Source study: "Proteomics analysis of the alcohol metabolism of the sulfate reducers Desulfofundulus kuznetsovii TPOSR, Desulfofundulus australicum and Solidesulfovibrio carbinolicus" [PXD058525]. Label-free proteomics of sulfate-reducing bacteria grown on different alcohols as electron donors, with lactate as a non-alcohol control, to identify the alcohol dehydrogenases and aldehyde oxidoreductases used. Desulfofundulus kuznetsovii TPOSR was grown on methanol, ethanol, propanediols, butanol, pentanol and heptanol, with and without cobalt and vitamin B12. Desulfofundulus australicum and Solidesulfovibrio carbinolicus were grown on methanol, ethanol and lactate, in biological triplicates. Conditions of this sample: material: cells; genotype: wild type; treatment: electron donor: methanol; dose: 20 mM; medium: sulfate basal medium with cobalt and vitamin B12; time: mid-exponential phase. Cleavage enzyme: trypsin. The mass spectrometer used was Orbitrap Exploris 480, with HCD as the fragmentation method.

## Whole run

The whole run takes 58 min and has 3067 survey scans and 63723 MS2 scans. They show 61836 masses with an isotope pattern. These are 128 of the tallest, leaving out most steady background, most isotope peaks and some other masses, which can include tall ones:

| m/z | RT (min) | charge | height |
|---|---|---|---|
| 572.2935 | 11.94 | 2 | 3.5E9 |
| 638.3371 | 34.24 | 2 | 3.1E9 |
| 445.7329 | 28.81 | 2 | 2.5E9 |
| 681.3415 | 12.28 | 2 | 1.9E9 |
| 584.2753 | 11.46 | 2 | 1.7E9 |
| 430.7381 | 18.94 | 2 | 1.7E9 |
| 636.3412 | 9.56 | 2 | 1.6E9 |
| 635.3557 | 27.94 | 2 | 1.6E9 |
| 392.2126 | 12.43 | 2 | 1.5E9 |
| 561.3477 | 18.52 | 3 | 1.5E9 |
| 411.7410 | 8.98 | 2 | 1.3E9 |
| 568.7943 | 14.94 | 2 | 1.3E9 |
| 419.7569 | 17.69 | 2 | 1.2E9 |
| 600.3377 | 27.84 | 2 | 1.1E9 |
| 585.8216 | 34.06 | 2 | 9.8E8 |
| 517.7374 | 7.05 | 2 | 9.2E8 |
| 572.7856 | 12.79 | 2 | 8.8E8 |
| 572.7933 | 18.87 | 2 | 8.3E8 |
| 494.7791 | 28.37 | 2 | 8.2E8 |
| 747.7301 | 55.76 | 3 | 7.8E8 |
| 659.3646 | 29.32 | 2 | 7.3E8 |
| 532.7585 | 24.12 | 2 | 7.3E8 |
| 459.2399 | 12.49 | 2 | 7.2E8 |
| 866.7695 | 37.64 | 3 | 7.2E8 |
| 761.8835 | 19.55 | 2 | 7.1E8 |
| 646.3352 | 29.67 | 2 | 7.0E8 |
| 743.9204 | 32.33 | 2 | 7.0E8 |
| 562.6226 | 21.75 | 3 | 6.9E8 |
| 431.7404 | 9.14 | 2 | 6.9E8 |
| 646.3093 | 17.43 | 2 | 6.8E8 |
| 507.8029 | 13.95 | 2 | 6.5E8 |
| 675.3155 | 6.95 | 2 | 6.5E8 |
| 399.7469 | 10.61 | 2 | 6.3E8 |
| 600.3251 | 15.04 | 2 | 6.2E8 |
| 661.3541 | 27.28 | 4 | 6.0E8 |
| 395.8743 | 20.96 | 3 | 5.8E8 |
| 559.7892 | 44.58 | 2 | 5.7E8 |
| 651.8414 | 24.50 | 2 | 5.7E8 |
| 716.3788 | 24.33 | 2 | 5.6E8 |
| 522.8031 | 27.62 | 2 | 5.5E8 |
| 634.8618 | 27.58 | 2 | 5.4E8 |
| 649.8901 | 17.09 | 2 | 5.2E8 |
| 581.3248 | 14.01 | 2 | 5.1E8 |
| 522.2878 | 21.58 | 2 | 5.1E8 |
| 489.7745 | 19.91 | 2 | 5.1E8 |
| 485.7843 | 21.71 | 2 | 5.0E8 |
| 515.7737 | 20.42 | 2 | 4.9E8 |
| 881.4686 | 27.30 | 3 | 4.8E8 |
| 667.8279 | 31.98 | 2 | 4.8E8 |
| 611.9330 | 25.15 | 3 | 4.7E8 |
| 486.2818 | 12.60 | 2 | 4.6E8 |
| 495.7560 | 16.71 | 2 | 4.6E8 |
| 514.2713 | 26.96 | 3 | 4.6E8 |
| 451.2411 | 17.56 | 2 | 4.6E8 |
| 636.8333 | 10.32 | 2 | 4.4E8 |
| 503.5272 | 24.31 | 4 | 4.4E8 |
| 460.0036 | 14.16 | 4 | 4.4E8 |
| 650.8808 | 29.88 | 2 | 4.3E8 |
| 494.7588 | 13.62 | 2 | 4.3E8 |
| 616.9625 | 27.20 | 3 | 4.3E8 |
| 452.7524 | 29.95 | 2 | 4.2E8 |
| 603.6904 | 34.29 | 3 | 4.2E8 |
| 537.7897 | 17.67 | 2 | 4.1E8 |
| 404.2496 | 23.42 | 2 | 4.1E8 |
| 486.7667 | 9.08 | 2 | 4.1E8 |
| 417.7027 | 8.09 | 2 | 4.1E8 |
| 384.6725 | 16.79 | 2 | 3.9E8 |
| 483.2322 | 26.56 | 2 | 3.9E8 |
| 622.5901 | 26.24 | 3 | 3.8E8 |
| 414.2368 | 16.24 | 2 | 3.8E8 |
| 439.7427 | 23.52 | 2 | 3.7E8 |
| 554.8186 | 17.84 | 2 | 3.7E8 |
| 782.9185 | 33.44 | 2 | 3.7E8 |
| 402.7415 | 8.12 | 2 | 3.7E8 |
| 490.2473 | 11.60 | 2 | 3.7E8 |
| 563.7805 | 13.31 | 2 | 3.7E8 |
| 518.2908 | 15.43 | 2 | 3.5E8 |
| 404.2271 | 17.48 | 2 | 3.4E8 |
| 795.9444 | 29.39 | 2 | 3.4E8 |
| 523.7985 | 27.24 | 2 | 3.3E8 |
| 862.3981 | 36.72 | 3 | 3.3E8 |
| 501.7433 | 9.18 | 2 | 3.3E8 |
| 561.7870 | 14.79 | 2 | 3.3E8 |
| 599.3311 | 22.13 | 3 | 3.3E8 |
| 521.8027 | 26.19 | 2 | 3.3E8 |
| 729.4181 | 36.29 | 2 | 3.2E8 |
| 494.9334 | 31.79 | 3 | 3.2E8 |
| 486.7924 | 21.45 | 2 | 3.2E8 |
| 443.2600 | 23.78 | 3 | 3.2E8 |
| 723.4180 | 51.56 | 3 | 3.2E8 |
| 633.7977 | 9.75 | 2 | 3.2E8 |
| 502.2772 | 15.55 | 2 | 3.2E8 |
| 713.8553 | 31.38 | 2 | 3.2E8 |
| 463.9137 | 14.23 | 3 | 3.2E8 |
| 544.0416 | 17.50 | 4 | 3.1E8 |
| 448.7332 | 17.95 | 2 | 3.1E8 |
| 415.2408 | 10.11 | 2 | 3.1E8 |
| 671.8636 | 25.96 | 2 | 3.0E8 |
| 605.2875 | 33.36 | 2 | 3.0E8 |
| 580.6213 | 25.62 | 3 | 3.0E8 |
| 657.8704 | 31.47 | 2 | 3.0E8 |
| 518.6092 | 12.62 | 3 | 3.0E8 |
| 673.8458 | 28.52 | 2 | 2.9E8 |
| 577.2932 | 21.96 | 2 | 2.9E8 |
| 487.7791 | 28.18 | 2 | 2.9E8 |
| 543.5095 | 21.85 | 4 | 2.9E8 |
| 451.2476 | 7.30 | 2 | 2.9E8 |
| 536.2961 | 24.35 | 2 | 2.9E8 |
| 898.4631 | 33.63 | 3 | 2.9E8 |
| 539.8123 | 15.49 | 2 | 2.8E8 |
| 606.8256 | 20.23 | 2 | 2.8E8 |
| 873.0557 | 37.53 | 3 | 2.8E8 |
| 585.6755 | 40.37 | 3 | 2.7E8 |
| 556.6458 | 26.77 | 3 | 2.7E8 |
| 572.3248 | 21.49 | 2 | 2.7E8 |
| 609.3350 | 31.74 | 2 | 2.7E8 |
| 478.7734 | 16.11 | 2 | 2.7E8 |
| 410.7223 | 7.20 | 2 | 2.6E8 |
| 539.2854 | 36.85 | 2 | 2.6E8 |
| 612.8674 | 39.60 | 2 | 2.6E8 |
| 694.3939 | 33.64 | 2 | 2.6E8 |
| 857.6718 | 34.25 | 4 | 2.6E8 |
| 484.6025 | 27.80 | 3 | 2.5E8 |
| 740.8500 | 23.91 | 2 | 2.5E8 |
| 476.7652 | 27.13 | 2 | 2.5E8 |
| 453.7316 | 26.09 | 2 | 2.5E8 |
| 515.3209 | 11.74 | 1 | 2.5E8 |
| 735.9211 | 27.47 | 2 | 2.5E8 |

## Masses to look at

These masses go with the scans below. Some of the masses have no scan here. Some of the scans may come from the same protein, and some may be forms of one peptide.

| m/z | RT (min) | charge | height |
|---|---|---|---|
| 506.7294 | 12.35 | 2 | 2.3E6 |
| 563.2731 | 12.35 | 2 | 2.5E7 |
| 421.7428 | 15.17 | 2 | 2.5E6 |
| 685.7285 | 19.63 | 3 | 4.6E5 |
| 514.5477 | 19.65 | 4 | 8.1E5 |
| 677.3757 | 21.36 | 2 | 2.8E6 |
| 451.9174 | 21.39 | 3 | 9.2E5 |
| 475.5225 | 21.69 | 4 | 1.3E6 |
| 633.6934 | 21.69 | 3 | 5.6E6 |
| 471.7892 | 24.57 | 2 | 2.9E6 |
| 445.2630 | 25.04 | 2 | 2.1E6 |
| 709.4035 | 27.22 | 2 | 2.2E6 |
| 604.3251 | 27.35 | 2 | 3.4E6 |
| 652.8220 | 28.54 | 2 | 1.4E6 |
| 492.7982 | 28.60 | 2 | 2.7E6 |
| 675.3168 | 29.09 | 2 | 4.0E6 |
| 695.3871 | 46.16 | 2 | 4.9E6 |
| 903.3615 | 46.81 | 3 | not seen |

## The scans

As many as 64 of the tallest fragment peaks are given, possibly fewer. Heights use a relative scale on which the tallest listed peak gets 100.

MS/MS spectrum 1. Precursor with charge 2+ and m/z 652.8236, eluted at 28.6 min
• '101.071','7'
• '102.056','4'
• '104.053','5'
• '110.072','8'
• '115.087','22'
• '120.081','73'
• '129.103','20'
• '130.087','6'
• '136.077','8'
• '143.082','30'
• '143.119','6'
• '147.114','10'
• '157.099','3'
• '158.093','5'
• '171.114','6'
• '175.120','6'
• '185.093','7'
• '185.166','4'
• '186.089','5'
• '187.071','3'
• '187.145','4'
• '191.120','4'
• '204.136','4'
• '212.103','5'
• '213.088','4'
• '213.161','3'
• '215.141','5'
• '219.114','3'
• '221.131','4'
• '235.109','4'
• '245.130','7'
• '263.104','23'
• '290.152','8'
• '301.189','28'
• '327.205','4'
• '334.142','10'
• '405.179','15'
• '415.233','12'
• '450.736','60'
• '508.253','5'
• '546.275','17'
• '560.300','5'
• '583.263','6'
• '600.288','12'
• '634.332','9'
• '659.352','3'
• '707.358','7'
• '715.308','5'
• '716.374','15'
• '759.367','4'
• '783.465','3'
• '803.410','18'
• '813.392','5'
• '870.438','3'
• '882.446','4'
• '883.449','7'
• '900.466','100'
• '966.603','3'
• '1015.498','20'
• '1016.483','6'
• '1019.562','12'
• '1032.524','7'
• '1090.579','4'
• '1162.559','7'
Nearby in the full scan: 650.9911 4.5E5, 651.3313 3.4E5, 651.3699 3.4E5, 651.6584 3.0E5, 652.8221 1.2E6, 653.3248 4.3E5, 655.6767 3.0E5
Fragment assignments: y1 = 147.114, y2 = 204.136, y3 = 301.189, y4 = 415.233, y5 = 546.275, y6 = 659.352, y7 = 716.374, y8 = 803.410, y9 = 900.466, y9++ = 450.736, y10 = 1015.498, y10++ = 508.253, y11 = 1162.559, b2 = 143.082, b3 = 290.152, b4 = 405.179, b8 = 759.367, y1-H2O = 129.103, y1-NH3 = 130.087, y9-H2O = 882.446, y9-NH3 = 883.449, a2 = 115.087, int GI-CO = 143.119, int PS-CO = 157.099, int GI = 171.114, int PS = 185.093, int AF-CO = 191.120, int NP = 212.103, int DP = 213.088, int AF = 219.114, int FD-CO = 235.109, int FD = 263.104, int AFD = 334.142, int PSGIMN = 600.288, imm. M = 104.053, imm. F = 120.081
Candidate peptides:
- AAFDPSGIMNPGK, 99%
Protein: FAD/FMN-containing dehydrogenase (C3Y92_16720, A0A4P6HTL0, Solidesulfovibrio carbinolicus)

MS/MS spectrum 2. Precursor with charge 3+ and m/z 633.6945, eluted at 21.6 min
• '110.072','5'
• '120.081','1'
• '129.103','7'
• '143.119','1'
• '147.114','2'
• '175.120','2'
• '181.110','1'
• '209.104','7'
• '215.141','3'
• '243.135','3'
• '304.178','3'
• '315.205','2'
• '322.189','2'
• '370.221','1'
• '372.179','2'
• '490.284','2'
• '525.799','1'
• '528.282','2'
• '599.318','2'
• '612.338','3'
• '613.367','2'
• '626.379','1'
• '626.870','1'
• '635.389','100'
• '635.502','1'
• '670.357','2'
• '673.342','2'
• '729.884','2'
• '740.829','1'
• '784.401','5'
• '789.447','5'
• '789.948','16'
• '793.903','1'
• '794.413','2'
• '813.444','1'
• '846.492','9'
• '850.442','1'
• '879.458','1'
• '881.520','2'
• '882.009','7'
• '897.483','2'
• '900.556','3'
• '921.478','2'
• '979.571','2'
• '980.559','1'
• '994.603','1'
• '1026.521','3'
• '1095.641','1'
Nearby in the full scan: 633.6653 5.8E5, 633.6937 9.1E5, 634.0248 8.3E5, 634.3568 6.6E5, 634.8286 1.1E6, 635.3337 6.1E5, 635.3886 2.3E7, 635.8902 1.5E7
Fragment assignments: y1 = 175.120, y14++ = 789.447, b2 = 209.104, b3 = 322.189, b5 = 490.284, b15++ = 813.444, b3-H2O = 304.178, b10-H2O = 994.603, a2 = 181.110, imm. H = 110.072
Candidate peptides:
- HALPAAVVRPENLEQVR, 90%
Protein: FAD/FMN-containing dehydrogenase (C3Y92_16720, A0A4P6HTL0, Solidesulfovibrio carbinolicus)

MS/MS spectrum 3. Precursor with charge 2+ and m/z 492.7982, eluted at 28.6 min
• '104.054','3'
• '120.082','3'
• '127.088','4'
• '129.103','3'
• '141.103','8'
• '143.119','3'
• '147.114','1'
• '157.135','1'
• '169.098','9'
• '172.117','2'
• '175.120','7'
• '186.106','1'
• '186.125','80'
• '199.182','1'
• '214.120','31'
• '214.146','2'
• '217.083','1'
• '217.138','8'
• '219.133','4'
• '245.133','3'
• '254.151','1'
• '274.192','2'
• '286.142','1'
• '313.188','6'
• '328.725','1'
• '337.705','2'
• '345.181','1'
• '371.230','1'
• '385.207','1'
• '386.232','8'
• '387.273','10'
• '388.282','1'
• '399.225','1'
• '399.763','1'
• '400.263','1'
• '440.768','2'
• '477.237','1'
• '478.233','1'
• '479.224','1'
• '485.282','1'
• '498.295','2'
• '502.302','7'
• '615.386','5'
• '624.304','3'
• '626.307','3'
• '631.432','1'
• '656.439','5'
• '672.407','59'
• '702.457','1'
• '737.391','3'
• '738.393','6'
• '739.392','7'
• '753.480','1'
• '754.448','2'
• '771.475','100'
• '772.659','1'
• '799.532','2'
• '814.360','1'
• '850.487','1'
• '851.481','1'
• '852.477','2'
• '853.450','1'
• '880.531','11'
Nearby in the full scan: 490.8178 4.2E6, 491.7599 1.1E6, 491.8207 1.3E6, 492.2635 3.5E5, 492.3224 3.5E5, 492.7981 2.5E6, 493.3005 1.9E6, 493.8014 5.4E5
Fragment assignments: y1 = 175.120, y2 = 274.192, y3 = 387.273, y4 = 502.302, y5 = 615.386, y6 = 672.407, y7 = 771.475, b2 = 214.120, b3 = 313.188, y7-NH3 = 754.448, a2 = 186.125, int GLD = 286.142, int VGLD = 385.207, int GLDL = 399.225
Candidate peptides:
- NVVGLDLVR, 99%
Protein: FAD/FMN-containing dehydrogenase (C3Y92_16720, A0A4P6HTL0, Solidesulfovibrio carbinolicus)

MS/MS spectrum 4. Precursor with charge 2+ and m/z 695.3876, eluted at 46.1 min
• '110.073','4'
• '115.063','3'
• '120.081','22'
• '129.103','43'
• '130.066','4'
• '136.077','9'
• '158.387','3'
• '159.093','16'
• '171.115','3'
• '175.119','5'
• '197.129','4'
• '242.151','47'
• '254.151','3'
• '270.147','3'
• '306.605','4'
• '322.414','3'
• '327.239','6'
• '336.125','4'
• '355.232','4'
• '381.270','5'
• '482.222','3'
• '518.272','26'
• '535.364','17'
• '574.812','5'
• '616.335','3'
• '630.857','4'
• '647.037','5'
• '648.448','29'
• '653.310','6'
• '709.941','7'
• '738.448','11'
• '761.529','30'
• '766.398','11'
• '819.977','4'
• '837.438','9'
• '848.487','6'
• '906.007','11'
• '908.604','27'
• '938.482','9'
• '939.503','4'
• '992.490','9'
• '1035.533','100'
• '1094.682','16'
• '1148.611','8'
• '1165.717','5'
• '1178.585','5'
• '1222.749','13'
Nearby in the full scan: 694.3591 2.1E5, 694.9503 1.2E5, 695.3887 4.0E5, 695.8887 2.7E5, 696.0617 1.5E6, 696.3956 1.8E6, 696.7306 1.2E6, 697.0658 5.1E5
Fragment assignments: y1 = 175.119, y5 = 653.310, y6 = 766.398, y7 = 837.438, y8 = 938.482, y9 = 1035.533, y9++ = 518.272, y10 = 1148.611, y10++ = 574.812, b3 = 242.151, b4 = 355.232, b9-H2O = 848.487, a4 = 327.239, int GI = 171.115, int PTA = 270.147, imm. F = 120.081
Candidate peptides:
- AGILPTALEFMAR, 99%
Protein: FAD/FMN-containing dehydrogenase (C3Y92_16720, A0A4P6HTL0, Solidesulfovibrio carbinolicus)

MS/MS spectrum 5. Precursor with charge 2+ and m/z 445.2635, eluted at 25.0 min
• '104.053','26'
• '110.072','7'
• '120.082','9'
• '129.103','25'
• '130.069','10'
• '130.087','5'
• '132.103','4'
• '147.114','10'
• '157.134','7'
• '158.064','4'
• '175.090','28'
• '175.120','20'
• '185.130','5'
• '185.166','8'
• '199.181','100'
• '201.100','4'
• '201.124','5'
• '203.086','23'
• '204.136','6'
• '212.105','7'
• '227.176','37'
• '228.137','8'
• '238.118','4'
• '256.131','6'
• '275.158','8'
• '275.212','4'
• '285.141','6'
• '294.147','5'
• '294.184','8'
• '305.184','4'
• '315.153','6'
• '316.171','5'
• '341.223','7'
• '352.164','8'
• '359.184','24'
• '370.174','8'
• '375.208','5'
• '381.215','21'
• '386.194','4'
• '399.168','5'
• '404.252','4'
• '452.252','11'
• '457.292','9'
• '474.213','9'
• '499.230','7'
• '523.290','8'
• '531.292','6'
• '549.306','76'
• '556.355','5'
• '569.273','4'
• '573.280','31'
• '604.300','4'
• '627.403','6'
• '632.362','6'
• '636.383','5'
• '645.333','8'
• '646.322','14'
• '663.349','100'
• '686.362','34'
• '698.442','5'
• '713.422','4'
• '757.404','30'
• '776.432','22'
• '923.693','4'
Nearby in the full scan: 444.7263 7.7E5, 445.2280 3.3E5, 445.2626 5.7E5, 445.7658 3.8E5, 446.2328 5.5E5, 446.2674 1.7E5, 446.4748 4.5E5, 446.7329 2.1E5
Fragment assignments: y1 = 147.114, y2 = 294.184, y3 = 381.215, y4 = 452.252, y5 = 549.306, y5++ = 275.158, y6 = 663.349, y7 = 776.432, b2 = 227.176, b3 = 341.223, y1-H2O = 129.103, y1-NH3 = 130.087, y5-H2O = 531.292, y6-H2O = 645.333, y6-NH3 = 646.322, a2 = 199.181, int NP = 212.105, int LN = 228.137, int PAS-H2O = 238.118, int PAS = 256.131, int NPAS = 370.174, imm. F = 120.082
Candidate peptides:
- LLNPASFK, 99%
Protein: FAD/FMN-containing dehydrogenase (C3Y92_16720, A0A4P6HTL0, Solidesulfovibrio carbinolicus)

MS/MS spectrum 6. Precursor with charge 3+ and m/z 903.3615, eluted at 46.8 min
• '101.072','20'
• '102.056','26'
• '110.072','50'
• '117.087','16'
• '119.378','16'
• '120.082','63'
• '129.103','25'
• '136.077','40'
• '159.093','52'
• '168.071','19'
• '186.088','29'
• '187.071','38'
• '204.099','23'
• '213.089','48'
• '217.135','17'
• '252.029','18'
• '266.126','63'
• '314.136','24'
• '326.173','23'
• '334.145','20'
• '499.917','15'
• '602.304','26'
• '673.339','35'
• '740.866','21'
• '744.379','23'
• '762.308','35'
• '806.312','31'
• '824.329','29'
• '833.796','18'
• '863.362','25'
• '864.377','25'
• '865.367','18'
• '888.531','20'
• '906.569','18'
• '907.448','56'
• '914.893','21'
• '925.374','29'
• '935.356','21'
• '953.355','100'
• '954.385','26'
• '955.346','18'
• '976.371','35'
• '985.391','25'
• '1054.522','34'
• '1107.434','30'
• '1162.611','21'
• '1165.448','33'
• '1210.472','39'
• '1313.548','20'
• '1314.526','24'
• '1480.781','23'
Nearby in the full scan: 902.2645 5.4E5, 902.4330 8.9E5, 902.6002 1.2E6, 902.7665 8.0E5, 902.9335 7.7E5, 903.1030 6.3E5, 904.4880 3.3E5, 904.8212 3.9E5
Fragment assignments: nothing assigned
Candidate peptides: not identified

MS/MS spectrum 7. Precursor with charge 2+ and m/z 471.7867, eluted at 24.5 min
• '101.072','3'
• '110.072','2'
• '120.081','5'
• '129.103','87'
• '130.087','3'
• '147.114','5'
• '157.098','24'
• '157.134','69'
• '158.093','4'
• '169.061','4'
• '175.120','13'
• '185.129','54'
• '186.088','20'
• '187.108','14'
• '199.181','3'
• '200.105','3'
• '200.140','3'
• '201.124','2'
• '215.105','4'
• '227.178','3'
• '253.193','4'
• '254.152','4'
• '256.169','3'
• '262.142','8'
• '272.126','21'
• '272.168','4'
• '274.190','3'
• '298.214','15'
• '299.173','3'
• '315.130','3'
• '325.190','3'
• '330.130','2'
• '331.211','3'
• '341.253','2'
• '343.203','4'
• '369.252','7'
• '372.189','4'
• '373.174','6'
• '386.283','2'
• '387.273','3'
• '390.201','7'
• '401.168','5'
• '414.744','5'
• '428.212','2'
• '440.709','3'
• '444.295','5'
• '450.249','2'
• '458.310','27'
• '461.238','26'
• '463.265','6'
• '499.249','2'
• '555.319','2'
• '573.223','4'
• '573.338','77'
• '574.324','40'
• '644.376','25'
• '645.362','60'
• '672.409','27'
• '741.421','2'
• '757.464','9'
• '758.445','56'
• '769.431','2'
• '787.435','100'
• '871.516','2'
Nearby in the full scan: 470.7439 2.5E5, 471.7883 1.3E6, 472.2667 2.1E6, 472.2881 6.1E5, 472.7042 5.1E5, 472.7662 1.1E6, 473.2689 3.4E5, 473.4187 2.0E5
Fragment assignments: y1 = 147.114, y2 = 262.142, y3 = 390.201, y4 = 461.238, y5 = 574.324, y6 = 645.362, y7 = 758.445, b2 = 185.129, b3 = 298.214, b4 = 369.252, y1-H2O = 129.103, y1-NH3 = 130.087, y3-H2O = 372.189, y3-NH3 = 373.174, y7-NH3 = 741.421, a2 = 157.134, int LL-CO = 199.181, int AQ = 200.105, int LL = 227.178, int ALA = 256.169, int AQD = 315.130, imm. Q = 101.072
Candidate peptides:
- ALLALAQDK, 99%
Protein: FAD/FMN-containing dehydrogenase (C3Y92_16720, A0A4P6HTL0, Solidesulfovibrio carbinolicus)
Further peaks fit a co-eluting peptide: GVDVDAIVR/2 at m/z 472.27, with b2 = 157.098, y1 = 175.120, b3 = 272.126, y2 = 274.190, y3 = 387.273, y4 = 458.310, y5 = 573.338, y6 = 672.409, y7 = 787.435

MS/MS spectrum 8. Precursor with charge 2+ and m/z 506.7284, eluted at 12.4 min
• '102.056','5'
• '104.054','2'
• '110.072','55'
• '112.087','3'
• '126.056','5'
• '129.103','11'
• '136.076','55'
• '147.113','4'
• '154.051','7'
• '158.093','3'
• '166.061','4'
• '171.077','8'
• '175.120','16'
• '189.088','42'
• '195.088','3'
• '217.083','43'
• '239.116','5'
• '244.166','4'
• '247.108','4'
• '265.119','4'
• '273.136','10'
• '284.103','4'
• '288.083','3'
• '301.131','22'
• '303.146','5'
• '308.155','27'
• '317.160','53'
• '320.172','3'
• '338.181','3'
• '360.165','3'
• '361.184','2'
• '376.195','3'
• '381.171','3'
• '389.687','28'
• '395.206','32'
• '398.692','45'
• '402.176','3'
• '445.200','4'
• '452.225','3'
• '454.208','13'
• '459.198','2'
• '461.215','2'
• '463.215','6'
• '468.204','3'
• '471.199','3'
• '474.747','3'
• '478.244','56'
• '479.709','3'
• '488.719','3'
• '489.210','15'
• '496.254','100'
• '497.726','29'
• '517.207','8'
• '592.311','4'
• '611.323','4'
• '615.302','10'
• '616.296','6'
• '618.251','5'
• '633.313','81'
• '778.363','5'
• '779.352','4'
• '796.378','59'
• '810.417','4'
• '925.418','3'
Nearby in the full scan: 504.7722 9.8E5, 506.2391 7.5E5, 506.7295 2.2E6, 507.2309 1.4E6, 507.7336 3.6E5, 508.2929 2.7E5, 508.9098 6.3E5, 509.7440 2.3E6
Fragment assignments: y1 = 175.120, y2 = 338.181, y3 = 395.206, y4 = 496.254, y5 = 633.313, y5++ = 317.160, y6 = 796.378, y6++ = 398.692, y7 = 925.418, y7++ = 463.215, b2 = 217.083, b4 = 517.207, b5 = 618.251, y1-NH3 = 158.093, y2-H2O = 320.172, y4-H2O = 478.244, y5-H2O = 615.302, y5-H2O++ = 308.155, y6-H2O = 778.363, y6-NH3 = 779.352, y6-H2O++ = 389.687, y7-H2O++ = 454.208, a2 = 189.088, a4 = 489.210, precursor-H2O++ = 497.726, int HT = 239.116, int YH-CO = 273.136, int YH = 301.131, int YHT = 402.176, int YHTG = 459.198, imm. E = 102.056, imm. H = 110.072, imm. R-NH3 = 112.087, imm. Y = 136.076
Candidate peptides:
- SEYHTGYR, 99%
Protein: Glycosyl transferase family 2 (C3Y92_01680, A0A4P6HLS6, Solidesulfovibrio carbinolicus)

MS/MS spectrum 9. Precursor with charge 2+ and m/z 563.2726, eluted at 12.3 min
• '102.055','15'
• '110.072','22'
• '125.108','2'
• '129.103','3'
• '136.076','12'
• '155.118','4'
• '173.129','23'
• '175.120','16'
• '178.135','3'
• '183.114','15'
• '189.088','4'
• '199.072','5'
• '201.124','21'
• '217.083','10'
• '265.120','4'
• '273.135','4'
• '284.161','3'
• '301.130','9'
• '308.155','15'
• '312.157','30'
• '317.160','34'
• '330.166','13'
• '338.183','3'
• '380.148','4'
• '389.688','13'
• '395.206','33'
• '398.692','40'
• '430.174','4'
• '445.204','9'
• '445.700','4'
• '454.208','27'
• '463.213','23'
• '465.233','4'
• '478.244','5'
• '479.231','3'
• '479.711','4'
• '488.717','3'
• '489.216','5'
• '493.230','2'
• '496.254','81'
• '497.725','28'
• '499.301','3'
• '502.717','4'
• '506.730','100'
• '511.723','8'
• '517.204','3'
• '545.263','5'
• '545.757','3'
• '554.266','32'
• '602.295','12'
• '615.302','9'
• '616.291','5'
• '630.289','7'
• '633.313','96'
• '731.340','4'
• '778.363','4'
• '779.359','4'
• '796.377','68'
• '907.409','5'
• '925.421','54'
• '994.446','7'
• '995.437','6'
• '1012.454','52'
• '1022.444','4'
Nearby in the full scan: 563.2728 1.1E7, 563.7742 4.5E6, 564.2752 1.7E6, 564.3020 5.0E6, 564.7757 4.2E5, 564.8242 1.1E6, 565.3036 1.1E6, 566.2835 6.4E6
Against scan 8, the neutral mass is about 113.09 Da heavier. The two peak together, so the shorter may have broken off the longer in the ion source. Recurring here: scan 8's y3, y4, y5, y5++, y6, y6++, y7 and y7++. Shifted by that mass: scan 8's b2 to 330.166 (b3 here), b4 to 630.289 (b5 here), b5 to 731.340 (b6 here).
Fragment assignments: y1 = 175.120, y2 = 338.183, y3 = 395.206, y4 = 496.254, y5 = 633.313, y5++ = 317.160, y6 = 796.377, y6++ = 398.692, y7 = 925.421, y7++ = 463.213, y8 = 1012.454, y8++ = 506.730, b2 = 201.124, b3 = 330.166, b4 = 493.230, b5 = 630.289, b6 = 731.340, y4-H2O = 478.244, y4-NH3 = 479.231, y5-H2O = 615.302, y5-NH3 = 616.291, y5-H2O++ = 308.155, y6-H2O = 778.363, y6-H2O++ = 389.688, y7-H2O = 907.409, y7-H2O++ = 454.208, y8-H2O = 994.446, y8-H2O++ = 497.725, b2-H2O = 183.114, b3-H2O = 312.157, a2 = 173.129, a4 = 465.233, a5 = 602.295, precursor-H2O++ = 554.266, int SE-CO = 189.088, int SE-H2O = 199.072, int SE = 217.083, int YH-CO = 273.135, int YH = 301.130, int SEY = 380.148, int EYH = 430.174, int SEYH = 517.204, imm. E = 102.055, imm. H = 110.072, imm. Y = 136.076
Candidate peptides:
- LSEYHTGYR, 99%
Protein: Glycosyl transferase family 2 (C3Y92_01680, A0A4P6HLS6, Solidesulfovibrio carbinolicus)

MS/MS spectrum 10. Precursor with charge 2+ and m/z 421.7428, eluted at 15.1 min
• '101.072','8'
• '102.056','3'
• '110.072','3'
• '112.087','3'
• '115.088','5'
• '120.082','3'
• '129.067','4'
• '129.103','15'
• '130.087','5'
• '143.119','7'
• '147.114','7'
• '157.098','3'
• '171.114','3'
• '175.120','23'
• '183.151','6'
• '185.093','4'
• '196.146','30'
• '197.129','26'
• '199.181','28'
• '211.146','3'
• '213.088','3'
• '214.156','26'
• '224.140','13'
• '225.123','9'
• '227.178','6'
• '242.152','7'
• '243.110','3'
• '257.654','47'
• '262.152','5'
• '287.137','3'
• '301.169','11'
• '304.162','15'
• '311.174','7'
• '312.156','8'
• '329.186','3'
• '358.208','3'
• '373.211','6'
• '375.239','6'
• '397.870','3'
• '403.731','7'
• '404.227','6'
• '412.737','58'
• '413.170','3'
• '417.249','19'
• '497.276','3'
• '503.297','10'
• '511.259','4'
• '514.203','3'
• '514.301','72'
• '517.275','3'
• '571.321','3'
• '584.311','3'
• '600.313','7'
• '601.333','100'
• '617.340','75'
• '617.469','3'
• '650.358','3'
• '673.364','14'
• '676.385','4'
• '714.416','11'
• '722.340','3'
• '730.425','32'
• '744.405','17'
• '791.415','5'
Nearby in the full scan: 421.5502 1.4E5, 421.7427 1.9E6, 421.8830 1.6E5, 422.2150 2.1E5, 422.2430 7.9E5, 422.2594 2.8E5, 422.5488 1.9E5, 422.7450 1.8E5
Fragment assignments: y1 = 175.120, y2 = 304.162, y3 = 417.249, y4 = 514.301, y4++ = 257.654, y5 = 601.333, y5++ = 301.169, y6 = 714.416, b2 = 242.152, b3 = 329.186, y2-NH3 = 287.137, y4-NH3 = 497.276, y5-NH3 = 584.311, b2-H2O = 224.140, b2-NH3 = 225.123, b3-H2O = 311.174, b3-NH3 = 312.156, b6-H2O = 650.358, a1 = 101.072, a2 = 214.156, precursor-H2O++ = 412.737, int SP-CO = 157.098, int PI-CO = 183.151, int SP = 185.093, int PI = 211.146, imm. E = 102.056, imm. R-NH3 = 112.087
Candidate peptides:
- QLSPIER, 99%
Protein: FAD/FMN-containing dehydrogenase (C3Y92_16720, A0A4P6HTL0, Solidesulfovibrio carbinolicus)

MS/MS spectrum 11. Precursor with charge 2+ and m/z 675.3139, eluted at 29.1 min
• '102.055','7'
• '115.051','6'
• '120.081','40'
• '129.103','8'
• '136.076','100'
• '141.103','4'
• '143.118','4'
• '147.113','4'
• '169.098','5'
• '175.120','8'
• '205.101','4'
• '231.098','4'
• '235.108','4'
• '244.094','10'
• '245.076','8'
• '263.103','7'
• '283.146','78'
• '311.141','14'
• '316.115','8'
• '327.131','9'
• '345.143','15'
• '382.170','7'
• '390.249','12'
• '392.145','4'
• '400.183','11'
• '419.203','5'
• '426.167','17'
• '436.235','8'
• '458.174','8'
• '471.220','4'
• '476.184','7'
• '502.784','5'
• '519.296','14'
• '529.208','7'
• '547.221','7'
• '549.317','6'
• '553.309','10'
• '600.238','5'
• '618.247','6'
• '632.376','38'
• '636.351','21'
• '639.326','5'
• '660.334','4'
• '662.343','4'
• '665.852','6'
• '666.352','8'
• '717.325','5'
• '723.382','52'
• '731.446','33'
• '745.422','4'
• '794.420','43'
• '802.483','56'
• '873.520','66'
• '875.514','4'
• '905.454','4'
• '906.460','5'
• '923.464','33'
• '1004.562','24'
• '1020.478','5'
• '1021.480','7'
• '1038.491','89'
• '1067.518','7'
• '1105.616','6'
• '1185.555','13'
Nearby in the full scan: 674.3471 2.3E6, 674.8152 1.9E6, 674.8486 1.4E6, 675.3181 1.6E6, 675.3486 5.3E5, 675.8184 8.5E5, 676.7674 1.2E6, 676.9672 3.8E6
Fragment assignments: y1 = 175.120, y3 = 436.235, y4 = 549.317, y5 = 636.351, y6 = 723.382, y7 = 794.420, y8 = 923.464, y9 = 1038.491, y10 = 1185.555, b2 = 311.141, b3 = 426.167, y3-NH3 = 419.203, y8-H2O = 905.454, y9-H2O = 1020.478, a2 = 283.146, int FD-CO = 235.108, int DE = 245.076, int FD = 263.103, int DEA = 316.115, int FDE = 392.145, imm. E = 102.055, imm. F = 120.081, imm. Y = 136.076, y8-H2O 13C = 906.460, y9-H2O 13C = 1021.480
Candidate peptides:
- YFDEASSINFR via the M+1 peak, 99%
Protein: Glycosyl transferase family 2 (C3Y92_01680, A0A4P6HLS6, Solidesulfovibrio carbinolicus)

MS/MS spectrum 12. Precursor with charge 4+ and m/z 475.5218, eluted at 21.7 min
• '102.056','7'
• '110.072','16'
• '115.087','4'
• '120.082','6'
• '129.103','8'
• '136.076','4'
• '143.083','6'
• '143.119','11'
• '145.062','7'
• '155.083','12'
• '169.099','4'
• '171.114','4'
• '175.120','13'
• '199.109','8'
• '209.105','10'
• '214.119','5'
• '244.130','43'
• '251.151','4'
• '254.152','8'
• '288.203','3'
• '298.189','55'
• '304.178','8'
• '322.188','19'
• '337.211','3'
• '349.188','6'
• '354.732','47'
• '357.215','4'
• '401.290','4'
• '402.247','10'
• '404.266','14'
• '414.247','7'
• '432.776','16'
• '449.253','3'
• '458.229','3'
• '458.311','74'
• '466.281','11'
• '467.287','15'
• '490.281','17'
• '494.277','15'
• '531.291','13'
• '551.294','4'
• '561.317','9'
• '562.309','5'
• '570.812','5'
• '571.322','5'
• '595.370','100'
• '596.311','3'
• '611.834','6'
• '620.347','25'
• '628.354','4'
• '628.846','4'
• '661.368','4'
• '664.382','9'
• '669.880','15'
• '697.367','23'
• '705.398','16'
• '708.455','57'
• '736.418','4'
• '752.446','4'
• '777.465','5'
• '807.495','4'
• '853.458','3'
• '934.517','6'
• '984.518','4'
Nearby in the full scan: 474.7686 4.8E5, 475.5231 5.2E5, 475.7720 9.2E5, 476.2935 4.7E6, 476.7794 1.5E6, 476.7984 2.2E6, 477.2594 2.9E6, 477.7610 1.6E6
Same neutral mass as scan 2, in a different charge state and at about the same time. Recurring here: scan 2's b2, b3, b5 and y1.
Fragment assignments: y1 = 175.120, y3 = 402.247, y4 = 531.291, y8 = 984.518, y9++ = 570.812, y10++ = 620.347, y11++ = 669.880, y12++ = 705.398, y13+++ = 494.277, b2 = 209.105, b3 = 322.188, b5 = 490.281, b6 = 561.317, b11++ = 571.322, b12++ = 628.354, y10-NH3++ = 611.834, y11-NH3++ = 661.368, b3-H2O = 304.178, imm. E = 102.056, imm. H = 110.072
Candidate peptides:
- HALPAAVVRPENLEQVR, 99%
Protein: FAD/FMN-containing dehydrogenase (C3Y92_16720, A0A4P6HTL0, Solidesulfovibrio carbinolicus)
Further peaks fit a co-eluting peptide: SGVLHGLLR/2 at m/z 476.29, with b2 = 145.062, b3 = 244.130, y2 = 288.203, b4 = 357.215, y3 = 401.290, y4 = 458.311, b6 = 551.294, y5 = 595.370, b7 = 664.382, y6 = 708.455, b8 = 777.465

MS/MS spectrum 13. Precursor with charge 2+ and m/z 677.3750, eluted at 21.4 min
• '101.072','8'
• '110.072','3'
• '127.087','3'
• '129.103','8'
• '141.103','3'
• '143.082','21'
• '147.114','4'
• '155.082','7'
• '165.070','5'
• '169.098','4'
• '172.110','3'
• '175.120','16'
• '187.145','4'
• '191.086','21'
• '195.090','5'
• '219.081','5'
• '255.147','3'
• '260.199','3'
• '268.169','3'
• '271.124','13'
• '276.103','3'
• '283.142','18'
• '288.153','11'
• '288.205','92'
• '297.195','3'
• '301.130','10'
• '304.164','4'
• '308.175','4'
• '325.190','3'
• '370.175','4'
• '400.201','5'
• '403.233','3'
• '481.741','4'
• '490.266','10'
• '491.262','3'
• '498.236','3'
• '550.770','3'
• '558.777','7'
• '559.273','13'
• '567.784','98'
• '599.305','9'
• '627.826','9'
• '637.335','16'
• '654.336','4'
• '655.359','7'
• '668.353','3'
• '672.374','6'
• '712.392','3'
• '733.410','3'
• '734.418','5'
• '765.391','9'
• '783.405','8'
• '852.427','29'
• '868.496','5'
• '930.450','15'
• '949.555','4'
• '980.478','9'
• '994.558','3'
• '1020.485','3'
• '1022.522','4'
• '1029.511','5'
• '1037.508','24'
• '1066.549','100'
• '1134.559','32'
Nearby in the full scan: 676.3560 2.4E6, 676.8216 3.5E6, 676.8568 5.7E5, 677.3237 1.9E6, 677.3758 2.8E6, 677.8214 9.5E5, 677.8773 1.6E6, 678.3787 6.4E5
Fragment assignments: y1 = 175.120, y2 = 288.205, y3 = 403.233, y8 = 868.496, b2 = 288.153, b10 = 1066.549, b2-NH3 = 271.124
Candidate peptides:
- MRPTPSLPADIR, 99%
Protein: FAD/FMN-containing dehydrogenase (C3Y92_16720, A0A4P6HTL0, Solidesulfovibrio carbinolicus)

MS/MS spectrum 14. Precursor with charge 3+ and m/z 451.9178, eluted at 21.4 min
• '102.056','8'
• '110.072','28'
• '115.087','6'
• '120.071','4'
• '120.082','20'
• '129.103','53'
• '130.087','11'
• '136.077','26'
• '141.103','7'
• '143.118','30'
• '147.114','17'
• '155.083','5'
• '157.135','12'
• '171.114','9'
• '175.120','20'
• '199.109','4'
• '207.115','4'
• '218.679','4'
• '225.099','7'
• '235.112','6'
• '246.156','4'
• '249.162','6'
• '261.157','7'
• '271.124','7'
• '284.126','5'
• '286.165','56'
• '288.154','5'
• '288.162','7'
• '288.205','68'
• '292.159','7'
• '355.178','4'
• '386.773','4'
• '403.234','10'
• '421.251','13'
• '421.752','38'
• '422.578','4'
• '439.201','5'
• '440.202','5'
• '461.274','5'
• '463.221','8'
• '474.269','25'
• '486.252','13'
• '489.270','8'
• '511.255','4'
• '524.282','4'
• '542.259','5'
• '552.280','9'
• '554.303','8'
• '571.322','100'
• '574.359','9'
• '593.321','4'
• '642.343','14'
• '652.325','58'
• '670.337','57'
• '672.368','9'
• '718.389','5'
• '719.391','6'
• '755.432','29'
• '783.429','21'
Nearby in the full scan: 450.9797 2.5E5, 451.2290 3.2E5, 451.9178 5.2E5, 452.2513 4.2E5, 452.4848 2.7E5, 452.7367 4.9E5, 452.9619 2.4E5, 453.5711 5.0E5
Same neutral mass as scan 13, at another charge and at about the same time. The peaks in common include scan 13's y1, y2 and y3.
Fragment assignments: y1 = 175.120, y2 = 288.205, y3 = 403.234, y4 = 474.269, y5 = 571.322, y5++ = 286.165, b4 = 486.252, b5++ = 292.159, b6 = 670.337, b7 = 783.429, b2-NH3 = 271.124, b6-H2O = 652.325, a6 = 642.343, a7 = 755.432, int PT-CO = 171.114, int PT = 199.109, int PAD = 284.126
Candidate peptides:
- MRPTPSLPADIR, 99%
Protein: FAD/FMN-containing dehydrogenase (C3Y92_16720, A0A4P6HTL0, Solidesulfovibrio carbinolicus)

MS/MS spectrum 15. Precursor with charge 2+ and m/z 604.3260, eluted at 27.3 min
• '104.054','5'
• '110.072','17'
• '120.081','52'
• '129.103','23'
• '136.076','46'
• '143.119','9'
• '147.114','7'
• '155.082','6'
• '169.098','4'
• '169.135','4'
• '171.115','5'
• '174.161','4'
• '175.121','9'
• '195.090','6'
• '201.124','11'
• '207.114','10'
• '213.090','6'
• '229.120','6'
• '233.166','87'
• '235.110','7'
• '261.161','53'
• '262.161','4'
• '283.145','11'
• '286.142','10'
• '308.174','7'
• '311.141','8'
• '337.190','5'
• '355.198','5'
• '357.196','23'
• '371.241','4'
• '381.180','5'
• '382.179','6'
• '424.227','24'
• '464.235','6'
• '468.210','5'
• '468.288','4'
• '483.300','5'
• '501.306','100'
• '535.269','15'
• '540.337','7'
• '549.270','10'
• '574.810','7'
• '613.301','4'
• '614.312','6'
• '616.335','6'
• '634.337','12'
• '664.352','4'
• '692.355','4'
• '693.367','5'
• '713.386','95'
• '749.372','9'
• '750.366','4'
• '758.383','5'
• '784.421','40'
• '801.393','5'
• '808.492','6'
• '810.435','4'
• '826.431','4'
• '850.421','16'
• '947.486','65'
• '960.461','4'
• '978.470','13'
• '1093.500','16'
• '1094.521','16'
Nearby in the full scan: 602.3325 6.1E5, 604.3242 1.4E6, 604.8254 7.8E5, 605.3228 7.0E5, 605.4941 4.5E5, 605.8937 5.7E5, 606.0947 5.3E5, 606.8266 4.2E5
Fragment assignments: y1 = 147.114, y5 = 501.306, y6 = 616.335, y7 = 713.386, y7++ = 357.196, y8 = 784.421, y9 = 947.486, b2 = 261.161, b3 = 424.227, y1-H2O = 129.103, y5-H2O = 483.300, a2 = 233.166, int AP = 169.098, int YA-CO = 207.114, int PD = 213.090, int YA = 235.110, int FY-CO = 283.145, int FY = 311.141, int PASV = 355.198, int APDP = 381.180, int FYA = 382.179, int PDPAS = 468.210, imm. F = 120.081, imm. Y = 136.076
Candidate peptides:
- LFYAPDPASVK, 99%
Protein: FAD/FMN-containing dehydrogenase (C3Y92_16720, A0A4P6HTL0, Solidesulfovibrio carbinolicus)

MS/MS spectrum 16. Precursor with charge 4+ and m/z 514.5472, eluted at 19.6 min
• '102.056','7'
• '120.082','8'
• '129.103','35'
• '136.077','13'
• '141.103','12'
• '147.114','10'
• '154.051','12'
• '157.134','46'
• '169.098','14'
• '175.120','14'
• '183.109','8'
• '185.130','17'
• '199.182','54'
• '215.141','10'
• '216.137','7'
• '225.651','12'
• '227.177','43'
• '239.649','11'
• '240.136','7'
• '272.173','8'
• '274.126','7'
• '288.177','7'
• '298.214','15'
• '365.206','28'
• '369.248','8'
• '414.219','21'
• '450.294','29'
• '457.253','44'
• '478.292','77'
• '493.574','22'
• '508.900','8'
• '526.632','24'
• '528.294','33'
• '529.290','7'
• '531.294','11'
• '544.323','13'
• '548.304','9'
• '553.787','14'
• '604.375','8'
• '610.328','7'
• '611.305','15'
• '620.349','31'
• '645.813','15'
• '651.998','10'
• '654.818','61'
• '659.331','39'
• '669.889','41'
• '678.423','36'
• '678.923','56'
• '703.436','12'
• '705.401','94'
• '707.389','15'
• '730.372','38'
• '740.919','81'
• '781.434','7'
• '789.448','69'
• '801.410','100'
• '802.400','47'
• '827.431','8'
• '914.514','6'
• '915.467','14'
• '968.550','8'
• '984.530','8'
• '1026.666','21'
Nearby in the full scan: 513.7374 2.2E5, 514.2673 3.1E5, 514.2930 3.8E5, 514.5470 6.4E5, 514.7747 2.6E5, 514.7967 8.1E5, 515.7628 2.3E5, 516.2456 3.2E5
Against scan 2, the neutral mass is about 156.10 Da heavier. Recurring here: that scan's y1 and y14++. Shifted by that mass: that scan's b2 to 365.206 (b3 here), b3 to 478.292 (b4 here).
Fragment assignments: y1 = 175.120, y4 = 531.294, y8 = 984.530, y10++ = 620.349, y11++ = 669.889, y12++ = 705.401, y13++ = 740.919, y14++ = 789.448, y14+++ = 526.632, b3 = 365.206, b3++ = 183.109, b4 = 478.292, b4++ = 239.649, b5++ = 288.177, a4 = 450.294, int PAA = 240.136, imm. E = 102.056
Candidate peptides:
- RHALPAAVVRPENLEQVR, 99%
Protein: FAD/FMN-containing dehydrogenase (C3Y92_16720, A0A4P6HTL0, Solidesulfovibrio carbinolicus)
Further peaks fit a co-eluting peptide: LLAAMAPANR/2 at m/z 514.29, with b2 = 227.177, b3 = 298.214, y4 = 457.253, y5 = 528.294, y6 = 659.331, y7 = 730.372, y8 = 801.410

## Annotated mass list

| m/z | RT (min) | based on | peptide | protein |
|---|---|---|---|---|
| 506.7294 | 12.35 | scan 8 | SEYHTGYR | Glycosyl transferase family 2 (A0A4P6HLS6) |
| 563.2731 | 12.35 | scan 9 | LSEYHTGYR | Glycosyl transferase family 2 (A0A4P6HLS6) |
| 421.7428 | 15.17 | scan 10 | QLSPIER | FAD/FMN-containing dehydrogenase (A0A4P6HTL0) |
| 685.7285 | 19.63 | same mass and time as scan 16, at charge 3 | RHALPAAVVRPENLEQVR | FAD/FMN-containing dehydrogenase (A0A4P6HTL0) |
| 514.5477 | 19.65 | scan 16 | RHALPAAVVRPENLEQVR | FAD/FMN-containing dehydrogenase (A0A4P6HTL0) |
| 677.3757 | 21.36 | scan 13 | MRPTPSLPADIR | FAD/FMN-containing dehydrogenase (A0A4P6HTL0) |
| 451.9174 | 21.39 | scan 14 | MRPTPSLPADIR | FAD/FMN-containing dehydrogenase (A0A4P6HTL0) |
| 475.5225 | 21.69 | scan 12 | HALPAAVVRPENLEQVR | FAD/FMN-containing dehydrogenase (A0A4P6HTL0) |
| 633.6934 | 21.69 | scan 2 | HALPAAVVRPENLEQVR | FAD/FMN-containing dehydrogenase (A0A4P6HTL0) |
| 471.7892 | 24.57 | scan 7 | ALLALAQDK | FAD/FMN-containing dehydrogenase (A0A4P6HTL0) |
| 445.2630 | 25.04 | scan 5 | LLNPASFK | FAD/FMN-containing dehydrogenase (A0A4P6HTL0) |
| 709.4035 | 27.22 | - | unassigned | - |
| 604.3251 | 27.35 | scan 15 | LFYAPDPASVK | FAD/FMN-containing dehydrogenase (A0A4P6HTL0) |
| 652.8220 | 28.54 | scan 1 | AAFDPSGIMNPGK | FAD/FMN-containing dehydrogenase (A0A4P6HTL0) |
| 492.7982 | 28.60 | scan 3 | NVVGLDLVR | FAD/FMN-containing dehydrogenase (A0A4P6HTL0) |
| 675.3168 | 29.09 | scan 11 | YFDEASSINFR via the M+1 peak | Glycosyl transferase family 2 (A0A4P6HLS6) |
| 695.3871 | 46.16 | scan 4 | AGILPTALEFMAR | FAD/FMN-containing dehydrogenase (A0A4P6HTL0) |
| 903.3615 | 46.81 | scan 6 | unassigned | - |

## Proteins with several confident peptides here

- Scans 1, 2, 3, 4, 5, 7, 10, 12, 13, 14, 15 and 16: 10 peptides of FAD/FMN-containing dehydrogenase (C3Y92_16720, A0A4P6HTL0, Solidesulfovibrio carbinolicus). These scans cover residues 1-12, 41-67, 131-141, 190-198, 247-259, 329-336, 434-440 and 448-460 of its 462 residues.
- Scans 8, 9 and 11: 3 peptides of Glycosyl transferase family 2 (C3Y92_01680, A0A4P6HLS6, Solidesulfovibrio carbinolicus). These scans cover residues 152-160 and 205-215 of its 270 residues.